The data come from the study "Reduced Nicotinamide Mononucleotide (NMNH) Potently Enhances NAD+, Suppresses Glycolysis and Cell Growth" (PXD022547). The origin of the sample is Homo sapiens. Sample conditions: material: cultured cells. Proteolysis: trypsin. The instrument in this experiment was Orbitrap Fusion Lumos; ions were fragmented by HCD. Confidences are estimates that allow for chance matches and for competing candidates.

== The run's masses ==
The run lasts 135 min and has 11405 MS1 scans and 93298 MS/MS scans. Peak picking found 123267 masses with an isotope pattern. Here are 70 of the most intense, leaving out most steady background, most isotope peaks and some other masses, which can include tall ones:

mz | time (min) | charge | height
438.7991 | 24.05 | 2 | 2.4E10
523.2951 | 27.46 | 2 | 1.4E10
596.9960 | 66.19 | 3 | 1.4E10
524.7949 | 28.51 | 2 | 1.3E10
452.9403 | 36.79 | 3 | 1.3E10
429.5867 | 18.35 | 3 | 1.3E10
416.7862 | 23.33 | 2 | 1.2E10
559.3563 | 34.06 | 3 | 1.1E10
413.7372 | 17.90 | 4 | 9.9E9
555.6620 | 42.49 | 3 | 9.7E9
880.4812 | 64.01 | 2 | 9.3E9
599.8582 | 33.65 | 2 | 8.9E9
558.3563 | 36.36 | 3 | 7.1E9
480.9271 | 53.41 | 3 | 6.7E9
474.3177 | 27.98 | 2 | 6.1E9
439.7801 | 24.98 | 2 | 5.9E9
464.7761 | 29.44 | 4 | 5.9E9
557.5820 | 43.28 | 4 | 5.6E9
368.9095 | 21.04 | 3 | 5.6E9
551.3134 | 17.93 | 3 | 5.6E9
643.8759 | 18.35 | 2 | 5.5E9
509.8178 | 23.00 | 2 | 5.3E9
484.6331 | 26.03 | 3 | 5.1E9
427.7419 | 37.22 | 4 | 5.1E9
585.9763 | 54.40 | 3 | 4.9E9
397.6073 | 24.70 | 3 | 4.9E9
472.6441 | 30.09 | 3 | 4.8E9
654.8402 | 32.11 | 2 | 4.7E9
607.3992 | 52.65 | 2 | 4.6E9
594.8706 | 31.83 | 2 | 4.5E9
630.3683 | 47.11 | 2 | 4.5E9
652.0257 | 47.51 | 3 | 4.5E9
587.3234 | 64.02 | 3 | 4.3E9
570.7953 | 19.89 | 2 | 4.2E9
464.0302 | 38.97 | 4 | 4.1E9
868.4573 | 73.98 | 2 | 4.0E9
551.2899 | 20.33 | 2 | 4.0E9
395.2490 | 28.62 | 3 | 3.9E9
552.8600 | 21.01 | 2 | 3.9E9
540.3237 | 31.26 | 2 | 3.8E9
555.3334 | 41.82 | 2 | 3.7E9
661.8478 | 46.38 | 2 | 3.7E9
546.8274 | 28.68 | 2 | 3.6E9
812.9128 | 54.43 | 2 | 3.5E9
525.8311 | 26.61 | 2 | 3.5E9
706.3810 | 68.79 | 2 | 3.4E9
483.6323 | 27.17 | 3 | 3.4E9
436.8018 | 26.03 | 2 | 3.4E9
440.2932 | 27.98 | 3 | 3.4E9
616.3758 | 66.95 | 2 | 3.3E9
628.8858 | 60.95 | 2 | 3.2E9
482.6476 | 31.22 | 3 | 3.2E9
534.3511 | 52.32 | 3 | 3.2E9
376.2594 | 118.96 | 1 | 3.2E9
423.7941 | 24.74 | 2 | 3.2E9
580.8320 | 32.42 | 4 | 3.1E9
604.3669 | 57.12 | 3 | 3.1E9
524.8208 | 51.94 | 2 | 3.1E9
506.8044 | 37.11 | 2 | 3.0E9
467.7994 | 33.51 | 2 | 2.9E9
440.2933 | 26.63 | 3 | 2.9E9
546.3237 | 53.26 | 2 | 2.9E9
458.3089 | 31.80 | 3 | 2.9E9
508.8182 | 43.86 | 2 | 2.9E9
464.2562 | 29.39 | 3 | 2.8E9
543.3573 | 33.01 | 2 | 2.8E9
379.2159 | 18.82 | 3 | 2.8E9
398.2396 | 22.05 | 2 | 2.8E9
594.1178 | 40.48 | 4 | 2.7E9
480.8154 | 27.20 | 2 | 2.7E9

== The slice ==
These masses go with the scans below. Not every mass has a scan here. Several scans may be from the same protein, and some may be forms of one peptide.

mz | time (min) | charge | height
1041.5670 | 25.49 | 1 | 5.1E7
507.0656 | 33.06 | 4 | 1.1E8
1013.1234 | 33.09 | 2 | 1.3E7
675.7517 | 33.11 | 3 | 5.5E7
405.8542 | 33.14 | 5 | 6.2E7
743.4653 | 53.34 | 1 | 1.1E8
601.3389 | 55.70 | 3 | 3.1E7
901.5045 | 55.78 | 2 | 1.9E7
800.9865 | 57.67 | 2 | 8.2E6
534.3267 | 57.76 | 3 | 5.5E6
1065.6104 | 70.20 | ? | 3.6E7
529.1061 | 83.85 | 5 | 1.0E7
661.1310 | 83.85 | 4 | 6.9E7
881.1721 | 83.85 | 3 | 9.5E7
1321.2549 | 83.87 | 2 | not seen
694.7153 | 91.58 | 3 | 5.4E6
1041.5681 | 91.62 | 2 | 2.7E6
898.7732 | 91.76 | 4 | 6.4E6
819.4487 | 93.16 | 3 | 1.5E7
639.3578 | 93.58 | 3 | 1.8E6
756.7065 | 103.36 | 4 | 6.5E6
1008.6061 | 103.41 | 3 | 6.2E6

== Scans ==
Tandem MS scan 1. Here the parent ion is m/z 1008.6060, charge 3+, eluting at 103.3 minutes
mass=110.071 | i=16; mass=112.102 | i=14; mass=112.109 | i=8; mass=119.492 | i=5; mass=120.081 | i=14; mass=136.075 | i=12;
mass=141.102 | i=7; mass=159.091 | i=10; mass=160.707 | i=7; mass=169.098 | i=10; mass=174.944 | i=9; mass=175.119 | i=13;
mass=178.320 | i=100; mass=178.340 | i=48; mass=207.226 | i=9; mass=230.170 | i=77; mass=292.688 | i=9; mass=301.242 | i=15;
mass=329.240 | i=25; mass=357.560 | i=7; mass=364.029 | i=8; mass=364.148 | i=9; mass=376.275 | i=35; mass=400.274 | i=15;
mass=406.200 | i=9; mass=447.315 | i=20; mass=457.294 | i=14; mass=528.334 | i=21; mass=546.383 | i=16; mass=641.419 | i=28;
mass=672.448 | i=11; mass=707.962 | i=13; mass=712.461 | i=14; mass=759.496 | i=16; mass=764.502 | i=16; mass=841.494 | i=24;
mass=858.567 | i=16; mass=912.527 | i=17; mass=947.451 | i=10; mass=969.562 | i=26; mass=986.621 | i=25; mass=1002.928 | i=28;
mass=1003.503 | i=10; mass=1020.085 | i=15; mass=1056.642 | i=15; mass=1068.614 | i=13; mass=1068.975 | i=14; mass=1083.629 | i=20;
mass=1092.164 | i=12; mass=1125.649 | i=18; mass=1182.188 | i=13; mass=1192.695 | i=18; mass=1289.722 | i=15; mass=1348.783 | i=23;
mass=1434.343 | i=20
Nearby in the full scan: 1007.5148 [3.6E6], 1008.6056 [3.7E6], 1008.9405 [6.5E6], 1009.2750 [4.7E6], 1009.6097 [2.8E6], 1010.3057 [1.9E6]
Top hit: [+229.1629]-VAGALAEAGVGLEEIAK[+229.1629]QVNVVAK[+229.1629]
ID confidence: near certain
Not ruled out: none
Protein: Triokinase/FMN cyclase (TKFC, Q3LXA3)
Marked peaks:
y1	376.28
y2	447.32
y3	546.38
y5	759.50
y6	858.57
y7	986.62
y8(2+)	672.45
y9(2+)	707.96
y10(2+)	764.50
y16(2+)	1056.64
y17(2+)	1092.16
b1	329.24
b2	400.27
b3	457.29
b4	528.33
b5	641.42
b6	712.46
b7	841.49
b8	912.53
b9	969.56
b10	1068.61
b11	1125.65
b18(2+)	1083.63
a1	301.24
p-17(3+)	1002.93
whole tag	230.17

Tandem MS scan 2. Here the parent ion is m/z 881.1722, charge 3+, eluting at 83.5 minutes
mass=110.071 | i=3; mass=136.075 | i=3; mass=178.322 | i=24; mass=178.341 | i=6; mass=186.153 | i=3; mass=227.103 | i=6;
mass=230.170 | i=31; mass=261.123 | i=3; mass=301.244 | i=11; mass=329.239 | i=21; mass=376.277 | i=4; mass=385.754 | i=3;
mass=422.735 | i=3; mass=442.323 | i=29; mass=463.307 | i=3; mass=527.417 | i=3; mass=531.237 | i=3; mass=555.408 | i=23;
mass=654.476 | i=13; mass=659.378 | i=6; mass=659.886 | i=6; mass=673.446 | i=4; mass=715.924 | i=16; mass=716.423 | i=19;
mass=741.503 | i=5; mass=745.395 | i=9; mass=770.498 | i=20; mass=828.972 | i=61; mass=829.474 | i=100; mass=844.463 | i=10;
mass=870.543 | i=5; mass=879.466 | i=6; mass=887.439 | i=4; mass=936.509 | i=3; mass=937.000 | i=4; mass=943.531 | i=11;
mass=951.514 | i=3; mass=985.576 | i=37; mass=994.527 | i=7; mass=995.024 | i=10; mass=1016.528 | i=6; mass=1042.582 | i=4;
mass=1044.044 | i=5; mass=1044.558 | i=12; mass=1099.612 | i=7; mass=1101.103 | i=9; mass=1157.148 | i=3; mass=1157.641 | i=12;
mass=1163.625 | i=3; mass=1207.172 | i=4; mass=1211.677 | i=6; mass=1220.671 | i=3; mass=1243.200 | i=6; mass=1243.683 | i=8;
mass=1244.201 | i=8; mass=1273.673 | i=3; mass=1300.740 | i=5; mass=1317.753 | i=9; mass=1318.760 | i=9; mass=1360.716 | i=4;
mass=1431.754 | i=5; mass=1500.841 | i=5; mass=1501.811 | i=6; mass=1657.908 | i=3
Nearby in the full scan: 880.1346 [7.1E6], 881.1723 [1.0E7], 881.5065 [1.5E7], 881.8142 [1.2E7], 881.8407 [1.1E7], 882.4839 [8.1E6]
Top hit: [+229.1629]-VLIVSEDPELPYMRPPLSK[+229.1629]
ID confidence: near certain
Not ruled out: none
Protein: Apoptosis-inducing factor 1, mitochondrial (AIFM1, O95831)
Marked peaks:
y1	376.28
y2	463.31
y4	673.45
y5	770.50
y5(2+)	385.75
y9	1317.75
y9(2+)	659.38
y10(2+)	715.92
y12(2+)	828.97
y15(2+)	994.53
y16(2+)	1044.04
y18(2+)	1157.15
b1	329.24
b2	442.32
b3	555.41
b4	654.48
b5	741.50
b6	870.54
b7	985.58
b9	1211.68
b14(2+)	936.51
y9-17	1300.74
a1	301.24
a3	527.42
internal PE	227.10
internal PY	261.12
immonium Y	136.08
whole tag	230.17
y9(2+)+i	659.89
y10(2+)+i	716.42
y12(2+)+i	829.47
y15(2+)+i	995.02
y9+i	1318.76
Probable second peptide in the scan: [+229.1629]-ITEGDVVVGIASSGLHSNGFSLVR/3 at m/z 881.82, with b5 745.40, b6 844.46, y8 879.47, b7 943.53, y9 1016.53, y12 1273.67

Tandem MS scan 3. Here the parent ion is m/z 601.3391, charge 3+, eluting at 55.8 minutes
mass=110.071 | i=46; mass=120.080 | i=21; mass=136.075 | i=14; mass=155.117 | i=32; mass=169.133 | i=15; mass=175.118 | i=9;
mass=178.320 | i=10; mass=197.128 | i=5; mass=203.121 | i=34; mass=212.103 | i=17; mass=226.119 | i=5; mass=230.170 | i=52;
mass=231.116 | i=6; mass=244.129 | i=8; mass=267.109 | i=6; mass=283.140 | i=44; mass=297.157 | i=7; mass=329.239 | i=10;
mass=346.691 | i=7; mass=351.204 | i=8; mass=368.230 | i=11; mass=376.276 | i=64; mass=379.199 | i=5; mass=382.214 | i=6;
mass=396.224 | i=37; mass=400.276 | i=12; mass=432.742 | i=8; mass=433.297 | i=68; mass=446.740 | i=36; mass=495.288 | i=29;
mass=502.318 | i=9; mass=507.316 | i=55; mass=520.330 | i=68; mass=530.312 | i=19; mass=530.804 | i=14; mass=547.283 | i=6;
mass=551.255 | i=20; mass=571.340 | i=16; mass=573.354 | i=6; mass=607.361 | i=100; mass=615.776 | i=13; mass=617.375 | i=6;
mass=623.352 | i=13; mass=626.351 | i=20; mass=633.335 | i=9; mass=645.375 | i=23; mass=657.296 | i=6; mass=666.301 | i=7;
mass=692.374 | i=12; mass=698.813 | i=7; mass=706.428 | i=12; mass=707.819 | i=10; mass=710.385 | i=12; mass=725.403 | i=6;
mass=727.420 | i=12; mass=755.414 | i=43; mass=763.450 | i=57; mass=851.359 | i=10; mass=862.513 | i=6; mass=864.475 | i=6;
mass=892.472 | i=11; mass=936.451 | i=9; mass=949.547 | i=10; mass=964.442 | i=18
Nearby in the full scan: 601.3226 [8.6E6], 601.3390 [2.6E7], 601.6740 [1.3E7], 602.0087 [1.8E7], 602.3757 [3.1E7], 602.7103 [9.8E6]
Top hit: VMPNAIVQSVGVSSGK[+229.1629]
ID confidence: near certain
Not ruled out: none
Protein: Apoptosis-inducing factor 1, mitochondrial (AIFM1, O95831)
Marked peaks:
y1	376.28
y2	433.30
y3	520.33
y4	607.36
y5	706.43
y6	763.45
y7	862.51
y8	949.55
b2	231.12
b7	725.40
y3-18	502.32
a2	203.12
internal SVG-18	226.12
internal SVG	244.13
internal PNA	283.14
internal PNAI	396.22
internal PNAIVQ	623.35
whole tag	230.17

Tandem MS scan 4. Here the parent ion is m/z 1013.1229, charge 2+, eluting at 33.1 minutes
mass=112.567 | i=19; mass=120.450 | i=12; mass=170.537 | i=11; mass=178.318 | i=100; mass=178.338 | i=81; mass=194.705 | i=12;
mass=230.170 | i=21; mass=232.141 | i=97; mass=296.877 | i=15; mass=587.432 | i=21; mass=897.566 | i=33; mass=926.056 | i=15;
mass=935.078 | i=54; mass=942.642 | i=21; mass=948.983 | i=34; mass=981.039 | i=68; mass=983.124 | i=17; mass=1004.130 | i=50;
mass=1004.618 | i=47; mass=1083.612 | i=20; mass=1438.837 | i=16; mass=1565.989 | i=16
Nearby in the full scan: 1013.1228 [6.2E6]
Top hit: [+229.1629]-K[+229.1629]LLEHK[+229.1629]EIDGR
ID confidence: near certain
Not ruled out: none
Protein: 26S proteasome regulatory subunit 10B (PSMC6, P62333)
Marked peaks:
y2	232.14
y7	1083.61
y10	1438.84
b1	587.43
b4	942.64
b7	1565.99
b9(2+)	897.57
b10(2+)	926.06
p-18(2+)	1004.13
p-17(2+)	1004.62
whole tag	230.17

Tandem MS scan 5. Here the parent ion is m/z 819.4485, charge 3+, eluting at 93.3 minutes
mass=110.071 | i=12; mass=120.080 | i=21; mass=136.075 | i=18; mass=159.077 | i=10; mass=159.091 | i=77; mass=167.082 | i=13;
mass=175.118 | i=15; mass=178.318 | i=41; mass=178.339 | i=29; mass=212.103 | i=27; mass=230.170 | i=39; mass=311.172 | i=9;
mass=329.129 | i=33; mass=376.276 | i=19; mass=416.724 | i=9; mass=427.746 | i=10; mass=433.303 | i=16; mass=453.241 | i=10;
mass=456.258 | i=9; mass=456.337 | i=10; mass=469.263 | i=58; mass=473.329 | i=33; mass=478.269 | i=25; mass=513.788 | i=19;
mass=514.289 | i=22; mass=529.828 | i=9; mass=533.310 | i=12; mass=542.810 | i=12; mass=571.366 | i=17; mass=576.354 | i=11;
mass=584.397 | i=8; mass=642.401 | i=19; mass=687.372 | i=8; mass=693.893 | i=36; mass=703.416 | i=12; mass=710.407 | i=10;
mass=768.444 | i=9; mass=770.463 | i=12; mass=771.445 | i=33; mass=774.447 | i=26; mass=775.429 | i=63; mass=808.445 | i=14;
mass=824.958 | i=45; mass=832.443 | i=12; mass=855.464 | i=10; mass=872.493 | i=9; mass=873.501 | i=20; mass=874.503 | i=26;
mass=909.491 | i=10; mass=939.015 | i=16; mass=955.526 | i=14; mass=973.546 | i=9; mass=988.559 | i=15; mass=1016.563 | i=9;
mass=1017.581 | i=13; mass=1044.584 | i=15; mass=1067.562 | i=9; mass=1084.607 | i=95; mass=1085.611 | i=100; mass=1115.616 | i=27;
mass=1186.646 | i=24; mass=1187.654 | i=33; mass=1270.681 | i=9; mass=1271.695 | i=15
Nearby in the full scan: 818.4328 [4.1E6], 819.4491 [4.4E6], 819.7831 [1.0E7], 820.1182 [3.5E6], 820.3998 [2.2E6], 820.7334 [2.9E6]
Top hit: [+229.1629]-LIDAETTAAAWPNVAAVSITGR
ID confidence: near certain
Not ruled out: none
Protein: Triokinase/FMN cyclase (TKFC, Q3LXA3)
Marked peaks:
y1	175.12
y5	533.31
y7	703.42
y8	774.45
y9	873.50
y11	1084.61
y11(2+)	542.81
y12	1270.68
b2	456.34
b3	571.37
b4	642.40
b5	771.45
b6	872.49
b7	973.55
b8	1044.58
b9	1115.62
b10	1186.65
b7-18	955.53
internal PNV	311.17
immonium W	159.09
whole tag	230.17
y11+i	1085.61
b10+i	1187.65

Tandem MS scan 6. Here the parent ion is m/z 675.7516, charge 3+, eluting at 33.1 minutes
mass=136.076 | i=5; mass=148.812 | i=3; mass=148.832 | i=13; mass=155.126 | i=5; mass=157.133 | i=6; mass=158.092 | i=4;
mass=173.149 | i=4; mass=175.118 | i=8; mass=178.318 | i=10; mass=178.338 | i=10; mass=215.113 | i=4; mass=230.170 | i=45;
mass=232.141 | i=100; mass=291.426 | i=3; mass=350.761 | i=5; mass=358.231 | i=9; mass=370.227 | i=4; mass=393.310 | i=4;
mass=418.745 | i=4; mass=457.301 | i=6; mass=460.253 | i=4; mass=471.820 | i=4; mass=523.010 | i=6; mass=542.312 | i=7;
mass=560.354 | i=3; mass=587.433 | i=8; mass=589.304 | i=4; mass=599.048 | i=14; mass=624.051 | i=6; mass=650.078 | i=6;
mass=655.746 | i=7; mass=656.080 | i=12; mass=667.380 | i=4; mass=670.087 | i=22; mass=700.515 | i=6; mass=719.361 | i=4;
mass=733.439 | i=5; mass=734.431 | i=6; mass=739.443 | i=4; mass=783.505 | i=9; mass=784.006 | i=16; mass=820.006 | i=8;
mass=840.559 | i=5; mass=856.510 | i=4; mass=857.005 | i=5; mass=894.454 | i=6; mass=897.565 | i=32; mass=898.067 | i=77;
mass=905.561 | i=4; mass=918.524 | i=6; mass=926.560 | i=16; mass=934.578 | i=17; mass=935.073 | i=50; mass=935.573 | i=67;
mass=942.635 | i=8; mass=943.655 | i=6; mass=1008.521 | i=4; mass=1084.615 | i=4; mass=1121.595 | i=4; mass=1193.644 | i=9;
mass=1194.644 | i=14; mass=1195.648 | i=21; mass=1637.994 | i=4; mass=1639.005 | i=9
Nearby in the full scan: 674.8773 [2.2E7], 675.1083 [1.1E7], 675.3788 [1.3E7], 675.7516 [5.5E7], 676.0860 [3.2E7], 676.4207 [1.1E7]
The same neutral mass as scan 4, in a different charge state and at about the same time. The peaks in common include that scan's b1, b4, b9(2+) and y2.
Top hit: [+229.1629]-K[+229.1629]LLEHK[+229.1629]EIDGR
ID confidence: near certain
Not ruled out: none
Protein: 26S proteasome regulatory subunit 10B (PSMC6, P62333)
Marked peaks:
y1	175.12
y2	232.14
y4	460.25
y5	589.30
y7(2+)	542.31
b1	587.43
b2	700.52
b2(2+)	350.76
b4	942.64
b4(2+)	471.82
b7(2+)	783.51
b9(2+)	897.57
y1-17	158.09
y2-17	215.11
y8-18	1194.64
y8-17	1195.65
p-17(3+)	670.09
whole tag	230.17
b7(2+)+i	784.01

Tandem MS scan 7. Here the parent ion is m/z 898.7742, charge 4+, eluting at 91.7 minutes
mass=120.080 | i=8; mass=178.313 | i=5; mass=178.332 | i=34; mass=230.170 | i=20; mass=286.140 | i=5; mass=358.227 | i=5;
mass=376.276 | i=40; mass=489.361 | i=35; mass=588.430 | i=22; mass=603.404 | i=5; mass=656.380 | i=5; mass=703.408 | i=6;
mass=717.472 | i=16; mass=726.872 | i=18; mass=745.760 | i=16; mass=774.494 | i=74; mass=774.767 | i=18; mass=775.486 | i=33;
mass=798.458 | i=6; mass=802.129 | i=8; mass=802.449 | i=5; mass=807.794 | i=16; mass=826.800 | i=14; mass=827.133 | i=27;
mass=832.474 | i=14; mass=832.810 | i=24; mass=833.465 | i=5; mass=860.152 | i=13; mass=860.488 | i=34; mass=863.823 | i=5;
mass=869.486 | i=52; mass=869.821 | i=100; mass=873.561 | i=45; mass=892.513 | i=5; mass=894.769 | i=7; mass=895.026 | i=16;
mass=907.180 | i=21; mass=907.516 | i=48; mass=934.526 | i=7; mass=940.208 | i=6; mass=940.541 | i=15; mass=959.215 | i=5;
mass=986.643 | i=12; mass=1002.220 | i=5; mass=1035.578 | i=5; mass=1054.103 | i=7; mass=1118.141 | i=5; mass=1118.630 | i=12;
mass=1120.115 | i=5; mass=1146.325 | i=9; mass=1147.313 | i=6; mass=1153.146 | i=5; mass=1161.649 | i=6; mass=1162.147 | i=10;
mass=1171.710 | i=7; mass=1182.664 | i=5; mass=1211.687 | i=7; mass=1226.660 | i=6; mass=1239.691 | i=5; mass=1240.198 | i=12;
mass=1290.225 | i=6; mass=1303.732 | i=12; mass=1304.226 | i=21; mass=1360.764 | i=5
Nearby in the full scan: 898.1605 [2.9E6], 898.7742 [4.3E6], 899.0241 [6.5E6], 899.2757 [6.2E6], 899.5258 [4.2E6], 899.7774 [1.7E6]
Top hit: [+229.1629]-QYEK[+229.1629]SENDLK[+229.1629]ALQSVGQIVGEVLK[+229.1629]
ID confidence: near certain
Not ruled out: none
Protein: 26S proteasome regulatory subunit 10B (PSMC6, P62333)
Marked peaks:
y1	376.28
y2	489.36
y3	588.43
y4	717.47
y5	774.49
y6	873.56
y7	986.64
y9	1171.71
b1	358.23
b8(2+)	726.87
b12(2+)	1054.10
b13(2+)	1118.14
b13(3+)	745.76
b14(2+)	1161.65
b14(3+)	774.77
b15(3+)	807.79
b16(2+)	1239.69
b16(3+)	826.80
b17(2+)	1303.73
b17(3+)	869.49
b18(3+)	907.18
b19(3+)	940.21
b20(3+)	959.22
b21(3+)	1002.22
b14-17(2+)	1153.15
internal VGE	286.14
whole tag	230.17
b16(3+)+i	827.13
b17(3+)+i	869.82
b18(3+)+i	907.52
b19(3+)+i	940.54
b14(2+)+i	1162.15
b16(2+)+i	1240.20
b17(2+)+i	1304.23

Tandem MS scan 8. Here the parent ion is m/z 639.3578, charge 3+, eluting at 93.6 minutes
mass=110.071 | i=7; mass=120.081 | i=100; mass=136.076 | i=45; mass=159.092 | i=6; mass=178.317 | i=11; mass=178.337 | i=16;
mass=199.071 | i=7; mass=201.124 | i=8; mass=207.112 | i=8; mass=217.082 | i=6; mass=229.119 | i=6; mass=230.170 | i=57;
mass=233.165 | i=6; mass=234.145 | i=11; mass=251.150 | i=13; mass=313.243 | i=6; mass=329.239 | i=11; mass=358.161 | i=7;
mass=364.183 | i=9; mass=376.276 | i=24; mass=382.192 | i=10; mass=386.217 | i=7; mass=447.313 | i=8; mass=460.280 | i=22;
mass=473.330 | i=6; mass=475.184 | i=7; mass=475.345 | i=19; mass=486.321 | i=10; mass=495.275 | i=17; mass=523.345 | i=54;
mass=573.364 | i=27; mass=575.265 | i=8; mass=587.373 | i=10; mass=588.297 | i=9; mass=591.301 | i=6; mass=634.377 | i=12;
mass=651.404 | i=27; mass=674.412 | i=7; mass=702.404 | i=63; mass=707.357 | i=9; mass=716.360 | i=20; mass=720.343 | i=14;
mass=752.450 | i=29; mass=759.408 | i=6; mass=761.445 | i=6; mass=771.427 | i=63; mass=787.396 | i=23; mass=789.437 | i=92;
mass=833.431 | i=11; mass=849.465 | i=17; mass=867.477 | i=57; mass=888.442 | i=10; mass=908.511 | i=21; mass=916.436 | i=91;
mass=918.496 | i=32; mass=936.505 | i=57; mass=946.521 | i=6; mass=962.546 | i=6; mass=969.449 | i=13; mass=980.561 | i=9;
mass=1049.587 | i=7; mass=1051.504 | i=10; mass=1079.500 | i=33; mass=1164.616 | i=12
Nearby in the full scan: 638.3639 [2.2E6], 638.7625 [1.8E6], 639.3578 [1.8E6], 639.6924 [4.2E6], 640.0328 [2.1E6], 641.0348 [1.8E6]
Top hit: [+229.1629]-VMLESFIDTQK[+229.1629]F
ID confidence: near certain
Not ruled out: none
Protein: DNA replication licensing factor MCM2 (MCM2, P49736)
Marked peaks:
y2	523.35
y3	651.40
y4	752.45
y5	867.48
y6	980.56
b1	329.24
b2	460.28
b3	573.36
b4	702.40
b5	789.44
b6	936.51
b7	1049.59
b8	1164.62
y3-17	634.38
y5-18	849.47
y6-18	962.55
b5-18	771.43
b6-18	918.50
a4	674.41
a5	761.45
a6	908.51
internal ES-18	199.07
internal ID-28	201.12
internal ES	217.08
internal ID	229.12
internal QK[+229.1629]	486.32
internal TQK[+229.1629]	587.37
immonium F	120.08
whole tag	230.17

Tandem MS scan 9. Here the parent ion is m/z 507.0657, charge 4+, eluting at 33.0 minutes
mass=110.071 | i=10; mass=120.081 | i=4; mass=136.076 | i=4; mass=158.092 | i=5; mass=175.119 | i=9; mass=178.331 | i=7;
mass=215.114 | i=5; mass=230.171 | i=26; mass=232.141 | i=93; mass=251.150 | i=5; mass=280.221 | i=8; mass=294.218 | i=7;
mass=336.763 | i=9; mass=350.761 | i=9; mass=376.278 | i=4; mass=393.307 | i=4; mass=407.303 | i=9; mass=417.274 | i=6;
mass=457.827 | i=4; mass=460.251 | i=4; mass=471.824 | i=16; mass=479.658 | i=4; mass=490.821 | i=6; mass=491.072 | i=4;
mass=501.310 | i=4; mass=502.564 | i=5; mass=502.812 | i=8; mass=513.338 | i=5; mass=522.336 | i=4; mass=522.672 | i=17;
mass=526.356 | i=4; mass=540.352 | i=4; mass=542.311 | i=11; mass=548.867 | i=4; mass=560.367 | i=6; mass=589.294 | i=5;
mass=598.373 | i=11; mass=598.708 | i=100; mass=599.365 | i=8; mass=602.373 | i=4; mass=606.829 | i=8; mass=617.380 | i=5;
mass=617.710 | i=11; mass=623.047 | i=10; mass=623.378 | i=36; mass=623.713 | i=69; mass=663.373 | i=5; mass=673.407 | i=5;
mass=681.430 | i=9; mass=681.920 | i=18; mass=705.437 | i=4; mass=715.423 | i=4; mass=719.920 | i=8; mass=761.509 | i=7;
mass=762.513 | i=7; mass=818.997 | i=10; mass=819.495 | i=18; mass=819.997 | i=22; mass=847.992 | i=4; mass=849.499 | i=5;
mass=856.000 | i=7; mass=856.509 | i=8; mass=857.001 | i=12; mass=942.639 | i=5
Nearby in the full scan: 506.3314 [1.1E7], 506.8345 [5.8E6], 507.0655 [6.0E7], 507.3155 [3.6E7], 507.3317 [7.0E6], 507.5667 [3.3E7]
The same neutral mass as scan 6, at another charge and at about the same time. Recurring here: that scan's b2(2+), b4, b4(2+), y1, y2, y4, y5 and y7(2+).
Top hit: [+229.1629]-K[+229.1629]LLEHK[+229.1629]EIDGR
ID confidence: near certain
Not ruled out: none
Protein: 26S proteasome regulatory subunit 10B (PSMC6, P62333)
Marked peaks:
y1	175.12
y2	232.14
y4	460.25
y5	589.29
y7(2+)	542.31
y8(2+)	606.83
y9(2+)	663.37
y10(2+)	719.92
b1(2+)	294.22
b2(2+)	350.76
b3(2+)	407.30
b4	942.64
b4(2+)	471.82
b5(2+)	540.35
b6(3+)	479.66
b7(3+)	522.67
b8(3+)	560.37
b9(3+)	598.71
b10(3+)	617.71
y1-17	158.09
y2-17	215.11
p-18(4+)	502.56
p-17(4+)	502.81
internal K[+229.1629]EID	715.42
immonium H	110.07
whole tag	230.17

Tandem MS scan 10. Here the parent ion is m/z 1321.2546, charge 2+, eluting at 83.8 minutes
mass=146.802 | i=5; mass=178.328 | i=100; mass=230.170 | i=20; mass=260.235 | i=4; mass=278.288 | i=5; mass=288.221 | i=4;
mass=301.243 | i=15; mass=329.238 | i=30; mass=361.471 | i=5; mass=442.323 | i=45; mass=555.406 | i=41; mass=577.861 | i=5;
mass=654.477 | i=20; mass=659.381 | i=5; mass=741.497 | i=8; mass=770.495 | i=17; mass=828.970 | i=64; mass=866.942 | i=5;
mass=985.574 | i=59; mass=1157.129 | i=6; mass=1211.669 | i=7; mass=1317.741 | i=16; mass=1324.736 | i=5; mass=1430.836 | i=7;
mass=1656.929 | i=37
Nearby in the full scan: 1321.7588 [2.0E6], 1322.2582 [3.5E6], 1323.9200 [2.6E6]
Same neutral mass as scan 2, in a different charge state and at about the same time. Recurring here: that scan's b5, b7, b9, y5, y9, y9(2+), y12(2+) and y18(2+).
Top hit: [+229.1629]-VLIVSEDPELPYMRPPLSK[+229.1629]
ID confidence: near certain
Not ruled out: none
Protein: Apoptosis-inducing factor 1, mitochondrial (AIFM1, O95831)
Marked peaks:
y5	770.50
y9	1317.74
y9(2+)	659.38
y10	1430.84
y12	1656.93
y12(2+)	828.97
y18(2+)	1157.13
b1	329.24
b2	442.32
b3	555.41
b4	654.48
b5	741.50
b7	985.57
b9	1211.67
b10	1324.74
a1	301.24
whole tag	230.17

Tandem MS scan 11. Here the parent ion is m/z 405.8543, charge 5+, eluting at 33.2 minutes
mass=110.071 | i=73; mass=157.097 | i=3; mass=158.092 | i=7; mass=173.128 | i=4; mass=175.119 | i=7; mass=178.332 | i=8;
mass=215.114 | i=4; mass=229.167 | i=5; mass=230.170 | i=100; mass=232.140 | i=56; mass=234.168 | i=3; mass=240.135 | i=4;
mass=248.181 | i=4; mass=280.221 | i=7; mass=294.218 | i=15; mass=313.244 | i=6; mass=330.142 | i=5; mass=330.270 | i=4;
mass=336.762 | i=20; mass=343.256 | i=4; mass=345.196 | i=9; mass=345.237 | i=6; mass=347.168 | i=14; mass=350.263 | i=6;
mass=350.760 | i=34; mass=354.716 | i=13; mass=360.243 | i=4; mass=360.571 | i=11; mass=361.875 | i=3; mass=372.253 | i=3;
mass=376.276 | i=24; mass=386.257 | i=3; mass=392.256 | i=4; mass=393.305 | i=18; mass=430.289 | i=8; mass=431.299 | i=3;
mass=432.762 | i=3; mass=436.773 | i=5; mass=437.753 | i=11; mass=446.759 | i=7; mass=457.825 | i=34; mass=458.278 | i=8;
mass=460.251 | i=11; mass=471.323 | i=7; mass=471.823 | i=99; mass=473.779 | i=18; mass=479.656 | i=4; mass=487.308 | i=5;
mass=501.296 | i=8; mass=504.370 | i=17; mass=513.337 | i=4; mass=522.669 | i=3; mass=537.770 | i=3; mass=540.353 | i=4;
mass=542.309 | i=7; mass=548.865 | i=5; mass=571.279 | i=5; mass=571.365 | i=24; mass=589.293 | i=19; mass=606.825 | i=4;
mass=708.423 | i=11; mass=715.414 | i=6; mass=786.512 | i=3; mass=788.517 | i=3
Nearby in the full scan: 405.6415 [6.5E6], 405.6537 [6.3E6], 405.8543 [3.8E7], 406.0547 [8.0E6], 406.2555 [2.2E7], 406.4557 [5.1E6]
Same neutral mass as scan 9, at another charge and at about the same time. Recurring here: that scan's b6(3+), b7(3+), y1, y2, y4, y5, y7(2+) and y8(2+).
Top hit: [+229.1629]-K[+229.1629]LLEHK[+229.1629]EIDGR
ID confidence: near certain
Not ruled out: none
Protein: 26S proteasome regulatory subunit 10B (PSMC6, P62333)
Marked peaks:
y1	175.12
y2	232.14
y3	347.17
y4	460.25
y5	589.29
y6(2+)	473.78
y7(2+)	542.31
y7(3+)	361.88
y8(2+)	606.83
b1(2+)	294.22
b2(2+)	350.76
b4(2+)	471.82
b5(2+)	540.35
b5(3+)	360.57
b6(3+)	479.66
b7(3+)	522.67
y1-17	158.09
y2-17	215.11
y3-17	330.14
y5-18	571.28
internal K[+229.1629]E	487.31
internal K[+229.1629]EID	715.41
immonium H	110.07
whole tag	230.17

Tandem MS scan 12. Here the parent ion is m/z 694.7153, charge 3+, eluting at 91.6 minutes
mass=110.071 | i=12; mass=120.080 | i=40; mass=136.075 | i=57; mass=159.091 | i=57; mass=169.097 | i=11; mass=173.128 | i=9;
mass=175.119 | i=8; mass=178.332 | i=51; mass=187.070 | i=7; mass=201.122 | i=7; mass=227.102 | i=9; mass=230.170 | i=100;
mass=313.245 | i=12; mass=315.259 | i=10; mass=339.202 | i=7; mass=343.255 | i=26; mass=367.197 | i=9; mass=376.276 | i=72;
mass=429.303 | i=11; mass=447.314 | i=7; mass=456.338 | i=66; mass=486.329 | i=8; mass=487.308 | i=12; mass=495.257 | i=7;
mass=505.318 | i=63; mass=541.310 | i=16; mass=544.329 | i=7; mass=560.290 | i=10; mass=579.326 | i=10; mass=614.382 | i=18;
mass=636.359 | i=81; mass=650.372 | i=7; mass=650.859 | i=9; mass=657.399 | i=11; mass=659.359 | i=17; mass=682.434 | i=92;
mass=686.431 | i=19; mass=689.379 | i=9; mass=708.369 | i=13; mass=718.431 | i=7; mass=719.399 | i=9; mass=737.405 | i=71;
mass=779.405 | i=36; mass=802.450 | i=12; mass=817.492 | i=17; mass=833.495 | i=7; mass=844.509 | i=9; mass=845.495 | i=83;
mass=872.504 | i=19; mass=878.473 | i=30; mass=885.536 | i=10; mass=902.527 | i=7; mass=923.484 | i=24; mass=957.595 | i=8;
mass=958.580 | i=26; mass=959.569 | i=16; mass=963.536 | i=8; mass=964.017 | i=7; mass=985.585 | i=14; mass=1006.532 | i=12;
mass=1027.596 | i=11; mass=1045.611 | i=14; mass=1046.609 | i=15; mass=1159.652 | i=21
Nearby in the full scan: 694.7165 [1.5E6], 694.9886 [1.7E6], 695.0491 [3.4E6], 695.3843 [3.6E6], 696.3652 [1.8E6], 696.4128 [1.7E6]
Top hit: [+229.1629]-ILPEYLSNWTMEK[+229.1629]
ID confidence: near certain
Not ruled out: none
Protein: Apoptosis-inducing factor 1, mitochondrial (AIFM1, O95831)
Marked peaks:
y1	376.28
y2	505.32
y3	636.36
y4	737.41
y5	923.48
b1	343.26
b2	456.34
b4	682.43
b5	845.50
b6	958.58
b7	1045.61
b8	1159.65
y2-18	487.31
y4-18	719.40
b7-18	1027.60
a1	315.26
internal LS-28	173.13
internal LS	201.12
internal PE	227.10
immonium Y	136.08
immonium W	159.09
whole tag	230.17
b7+i	1046.61

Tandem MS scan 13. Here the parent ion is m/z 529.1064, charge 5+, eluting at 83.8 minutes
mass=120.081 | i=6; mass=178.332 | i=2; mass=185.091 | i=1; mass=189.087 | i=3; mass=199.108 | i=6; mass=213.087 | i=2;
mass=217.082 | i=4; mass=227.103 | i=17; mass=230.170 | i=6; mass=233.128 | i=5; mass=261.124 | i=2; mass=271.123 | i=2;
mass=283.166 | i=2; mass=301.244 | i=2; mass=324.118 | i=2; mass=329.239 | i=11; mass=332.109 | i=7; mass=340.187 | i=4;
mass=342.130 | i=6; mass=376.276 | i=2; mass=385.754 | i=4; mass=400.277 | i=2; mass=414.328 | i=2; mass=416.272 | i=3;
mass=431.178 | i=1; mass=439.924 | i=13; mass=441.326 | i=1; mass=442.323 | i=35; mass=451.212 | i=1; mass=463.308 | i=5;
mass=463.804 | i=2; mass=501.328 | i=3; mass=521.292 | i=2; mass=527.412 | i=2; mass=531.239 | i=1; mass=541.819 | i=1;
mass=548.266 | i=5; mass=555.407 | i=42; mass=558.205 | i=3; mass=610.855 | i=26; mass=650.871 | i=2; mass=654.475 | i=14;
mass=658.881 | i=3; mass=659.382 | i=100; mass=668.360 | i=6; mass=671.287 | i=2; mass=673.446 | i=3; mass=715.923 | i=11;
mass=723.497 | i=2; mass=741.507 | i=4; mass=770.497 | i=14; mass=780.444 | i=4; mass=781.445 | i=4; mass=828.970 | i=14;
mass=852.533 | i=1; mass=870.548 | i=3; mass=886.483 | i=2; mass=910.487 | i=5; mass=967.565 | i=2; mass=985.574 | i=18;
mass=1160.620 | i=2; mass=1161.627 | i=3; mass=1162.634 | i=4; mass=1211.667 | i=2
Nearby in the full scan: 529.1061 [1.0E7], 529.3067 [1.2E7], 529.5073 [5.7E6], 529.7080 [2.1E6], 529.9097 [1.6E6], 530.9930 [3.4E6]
Same neutral mass as scan 2, in a different charge state and at about the same time. Shared peaks include that scan's y1, y2, y4, y5, y5(2+), y9(2+), y10(2+) and y12(2+).
Top hit: [+229.1629]-VLIVSEDPELPYMRPPLSK[+229.1629]
ID confidence: near certain
Not ruled out: none
Protein: Apoptosis-inducing factor 1, mitochondrial (AIFM1, O95831)
Marked peaks:
y1	376.28
y2	463.31
y4	673.45
y5	770.50
y5(2+)	385.75
y6(2+)	463.80
y8(2+)	610.86
y9(2+)	659.38
y9(3+)	439.92
y10(2+)	715.92
y11(2+)	780.44
y12(2+)	828.97
y13(2+)	886.48
b1	329.24
b2	442.32
b3	555.41
b4	654.48
b5	741.51
b6	870.55
b7	985.57
b9	1211.67
y9-17(2+)	650.87
b5-18	723.50
b6-18	852.53
b7-18	967.57
a1	301.24
a2	414.33
a3	527.41
internal DP-28	185.09
internal SE-28	189.09
internal PE-28	199.11
internal DP	213.09
internal SE	217.08
internal PE	227.10
internal PY-28	233.13
internal PY	261.12
internal EDP-18	324.12
internal SED	332.11
internal PEL	340.19
internal EDP	342.13
internal VSED	431.18
internal YMR	451.21
internal PYMR	548.27
whole tag	230.17

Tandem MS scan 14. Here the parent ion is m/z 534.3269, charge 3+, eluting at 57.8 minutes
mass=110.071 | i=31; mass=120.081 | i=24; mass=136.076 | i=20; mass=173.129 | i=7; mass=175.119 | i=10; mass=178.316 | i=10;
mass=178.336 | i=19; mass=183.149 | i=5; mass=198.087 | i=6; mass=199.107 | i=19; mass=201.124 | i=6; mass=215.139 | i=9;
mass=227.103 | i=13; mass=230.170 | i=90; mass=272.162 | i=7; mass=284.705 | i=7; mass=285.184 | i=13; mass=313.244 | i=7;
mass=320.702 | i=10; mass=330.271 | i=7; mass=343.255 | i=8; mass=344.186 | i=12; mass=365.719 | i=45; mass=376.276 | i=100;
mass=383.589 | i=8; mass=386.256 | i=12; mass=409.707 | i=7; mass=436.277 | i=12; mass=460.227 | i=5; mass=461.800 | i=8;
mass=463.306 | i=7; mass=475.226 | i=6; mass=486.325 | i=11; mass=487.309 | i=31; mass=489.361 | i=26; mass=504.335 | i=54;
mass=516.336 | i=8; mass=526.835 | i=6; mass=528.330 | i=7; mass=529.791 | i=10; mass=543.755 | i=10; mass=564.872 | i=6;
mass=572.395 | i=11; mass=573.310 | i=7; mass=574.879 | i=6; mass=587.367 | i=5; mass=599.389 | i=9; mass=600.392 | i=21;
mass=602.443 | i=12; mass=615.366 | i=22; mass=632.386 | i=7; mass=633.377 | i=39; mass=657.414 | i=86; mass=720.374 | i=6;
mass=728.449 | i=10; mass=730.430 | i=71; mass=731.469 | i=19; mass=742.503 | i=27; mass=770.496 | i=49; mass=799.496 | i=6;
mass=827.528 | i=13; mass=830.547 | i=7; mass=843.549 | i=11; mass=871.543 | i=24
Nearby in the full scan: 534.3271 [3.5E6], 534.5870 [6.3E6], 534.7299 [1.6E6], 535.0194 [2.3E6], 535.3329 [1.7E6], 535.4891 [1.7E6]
Top hit: [+229.1629]-ISGLGLTPEQK[+229.1629]
ID confidence: near certain
Not ruled out: none
Protein: Apoptosis-inducing factor 1, mitochondrial (AIFM1, O95831)
Marked peaks:
y1	376.28
y2	504.34
y3	633.38
y4	730.43
y4(2+)	365.72
b1	343.26
b3	487.31
b4	600.39
b5	657.41
b6	770.50
b7	871.54
y2-18	486.33
y3-18	615.37
a4	572.40
a6	742.50
a7	843.55
internal TP	199.11
internal LT	215.14
internal PE	227.10
internal GLT	272.16
whole tag	230.17

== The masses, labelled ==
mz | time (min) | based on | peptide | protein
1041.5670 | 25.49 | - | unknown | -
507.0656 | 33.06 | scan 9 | [+229.1629]-K[+229.1629]LLEHK[+229.1629]EIDGR | PSMC6
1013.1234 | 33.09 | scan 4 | [+229.1629]-K[+229.1629]LLEHK[+229.1629]EIDGR | PSMC6
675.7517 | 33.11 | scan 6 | [+229.1629]-K[+229.1629]LLEHK[+229.1629]EIDGR | PSMC6
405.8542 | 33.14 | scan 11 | [+229.1629]-K[+229.1629]LLEHK[+229.1629]EIDGR | PSMC6
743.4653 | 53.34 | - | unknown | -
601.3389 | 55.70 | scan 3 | VMPNAIVQSVGVSSGK[+229.1629] | AIFM1
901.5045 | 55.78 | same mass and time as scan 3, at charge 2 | VMPNAIVQSVGVSSGK[+229.1629] | AIFM1
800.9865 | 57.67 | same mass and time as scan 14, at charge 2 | [+229.1629]-ISGLGLTPEQK[+229.1629] | AIFM1
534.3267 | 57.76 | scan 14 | [+229.1629]-ISGLGLTPEQK[+229.1629] | AIFM1
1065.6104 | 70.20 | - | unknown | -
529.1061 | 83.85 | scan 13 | [+229.1629]-VLIVSEDPELPYMRPPLSK[+229.1629] | AIFM1
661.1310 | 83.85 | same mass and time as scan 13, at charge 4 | [+229.1629]-VLIVSEDPELPYMRPPLSK[+229.1629] | AIFM1
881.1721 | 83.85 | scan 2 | [+229.1629]-VLIVSEDPELPYMRPPLSK[+229.1629] | AIFM1
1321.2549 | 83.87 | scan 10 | [+229.1629]-VLIVSEDPELPYMRPPLSK[+229.1629] | AIFM1
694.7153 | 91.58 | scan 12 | [+229.1629]-ILPEYLSNWTMEK[+229.1629] | AIFM1
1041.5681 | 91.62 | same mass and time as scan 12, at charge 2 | [+229.1629]-ILPEYLSNWTMEK[+229.1629] | AIFM1
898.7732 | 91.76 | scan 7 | [+229.1629]-QYEK[+229.1629]SENDLK[+229.1629]ALQSVGQIVGEVLK[+229.1629] | PSMC6
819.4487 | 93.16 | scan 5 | [+229.1629]-LIDAETTAAAWPNVAAVSITGR | TKFC
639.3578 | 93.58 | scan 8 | [+229.1629]-VMLESFIDTQK[+229.1629]F | MCM2
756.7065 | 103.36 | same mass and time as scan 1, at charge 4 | [+229.1629]-VAGALAEAGVGLEEIAK[+229.1629]QVNVVAK[+229.1629] | TKFC
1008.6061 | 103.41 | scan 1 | [+229.1629]-VAGALAEAGVGLEEIAK[+229.1629]QVNVVAK[+229.1629] | TKFC

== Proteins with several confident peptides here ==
- Scans 1 and 5: 2 peptides of Triokinase/FMN cyclase (TKFC, Q3LXA3). These scans cover residues 163-186 and 326-347 of its 575 residues.
- Scans 2, 3, 10, 12, 13 and 14: 4 peptides of Apoptosis-inducing factor 1, mitochondrial (AIFM1, O95831). These scans cover residues 99-109, 159-177, 343-355 and 363-378 of its 613 residues.
- Scans 4, 6, 7, 9 and 11: 2 peptides of 26S proteasome regulatory subunit 10B (PSMC6, P62333). These scans cover residues 15-25 and 39-62 of its 389 residues.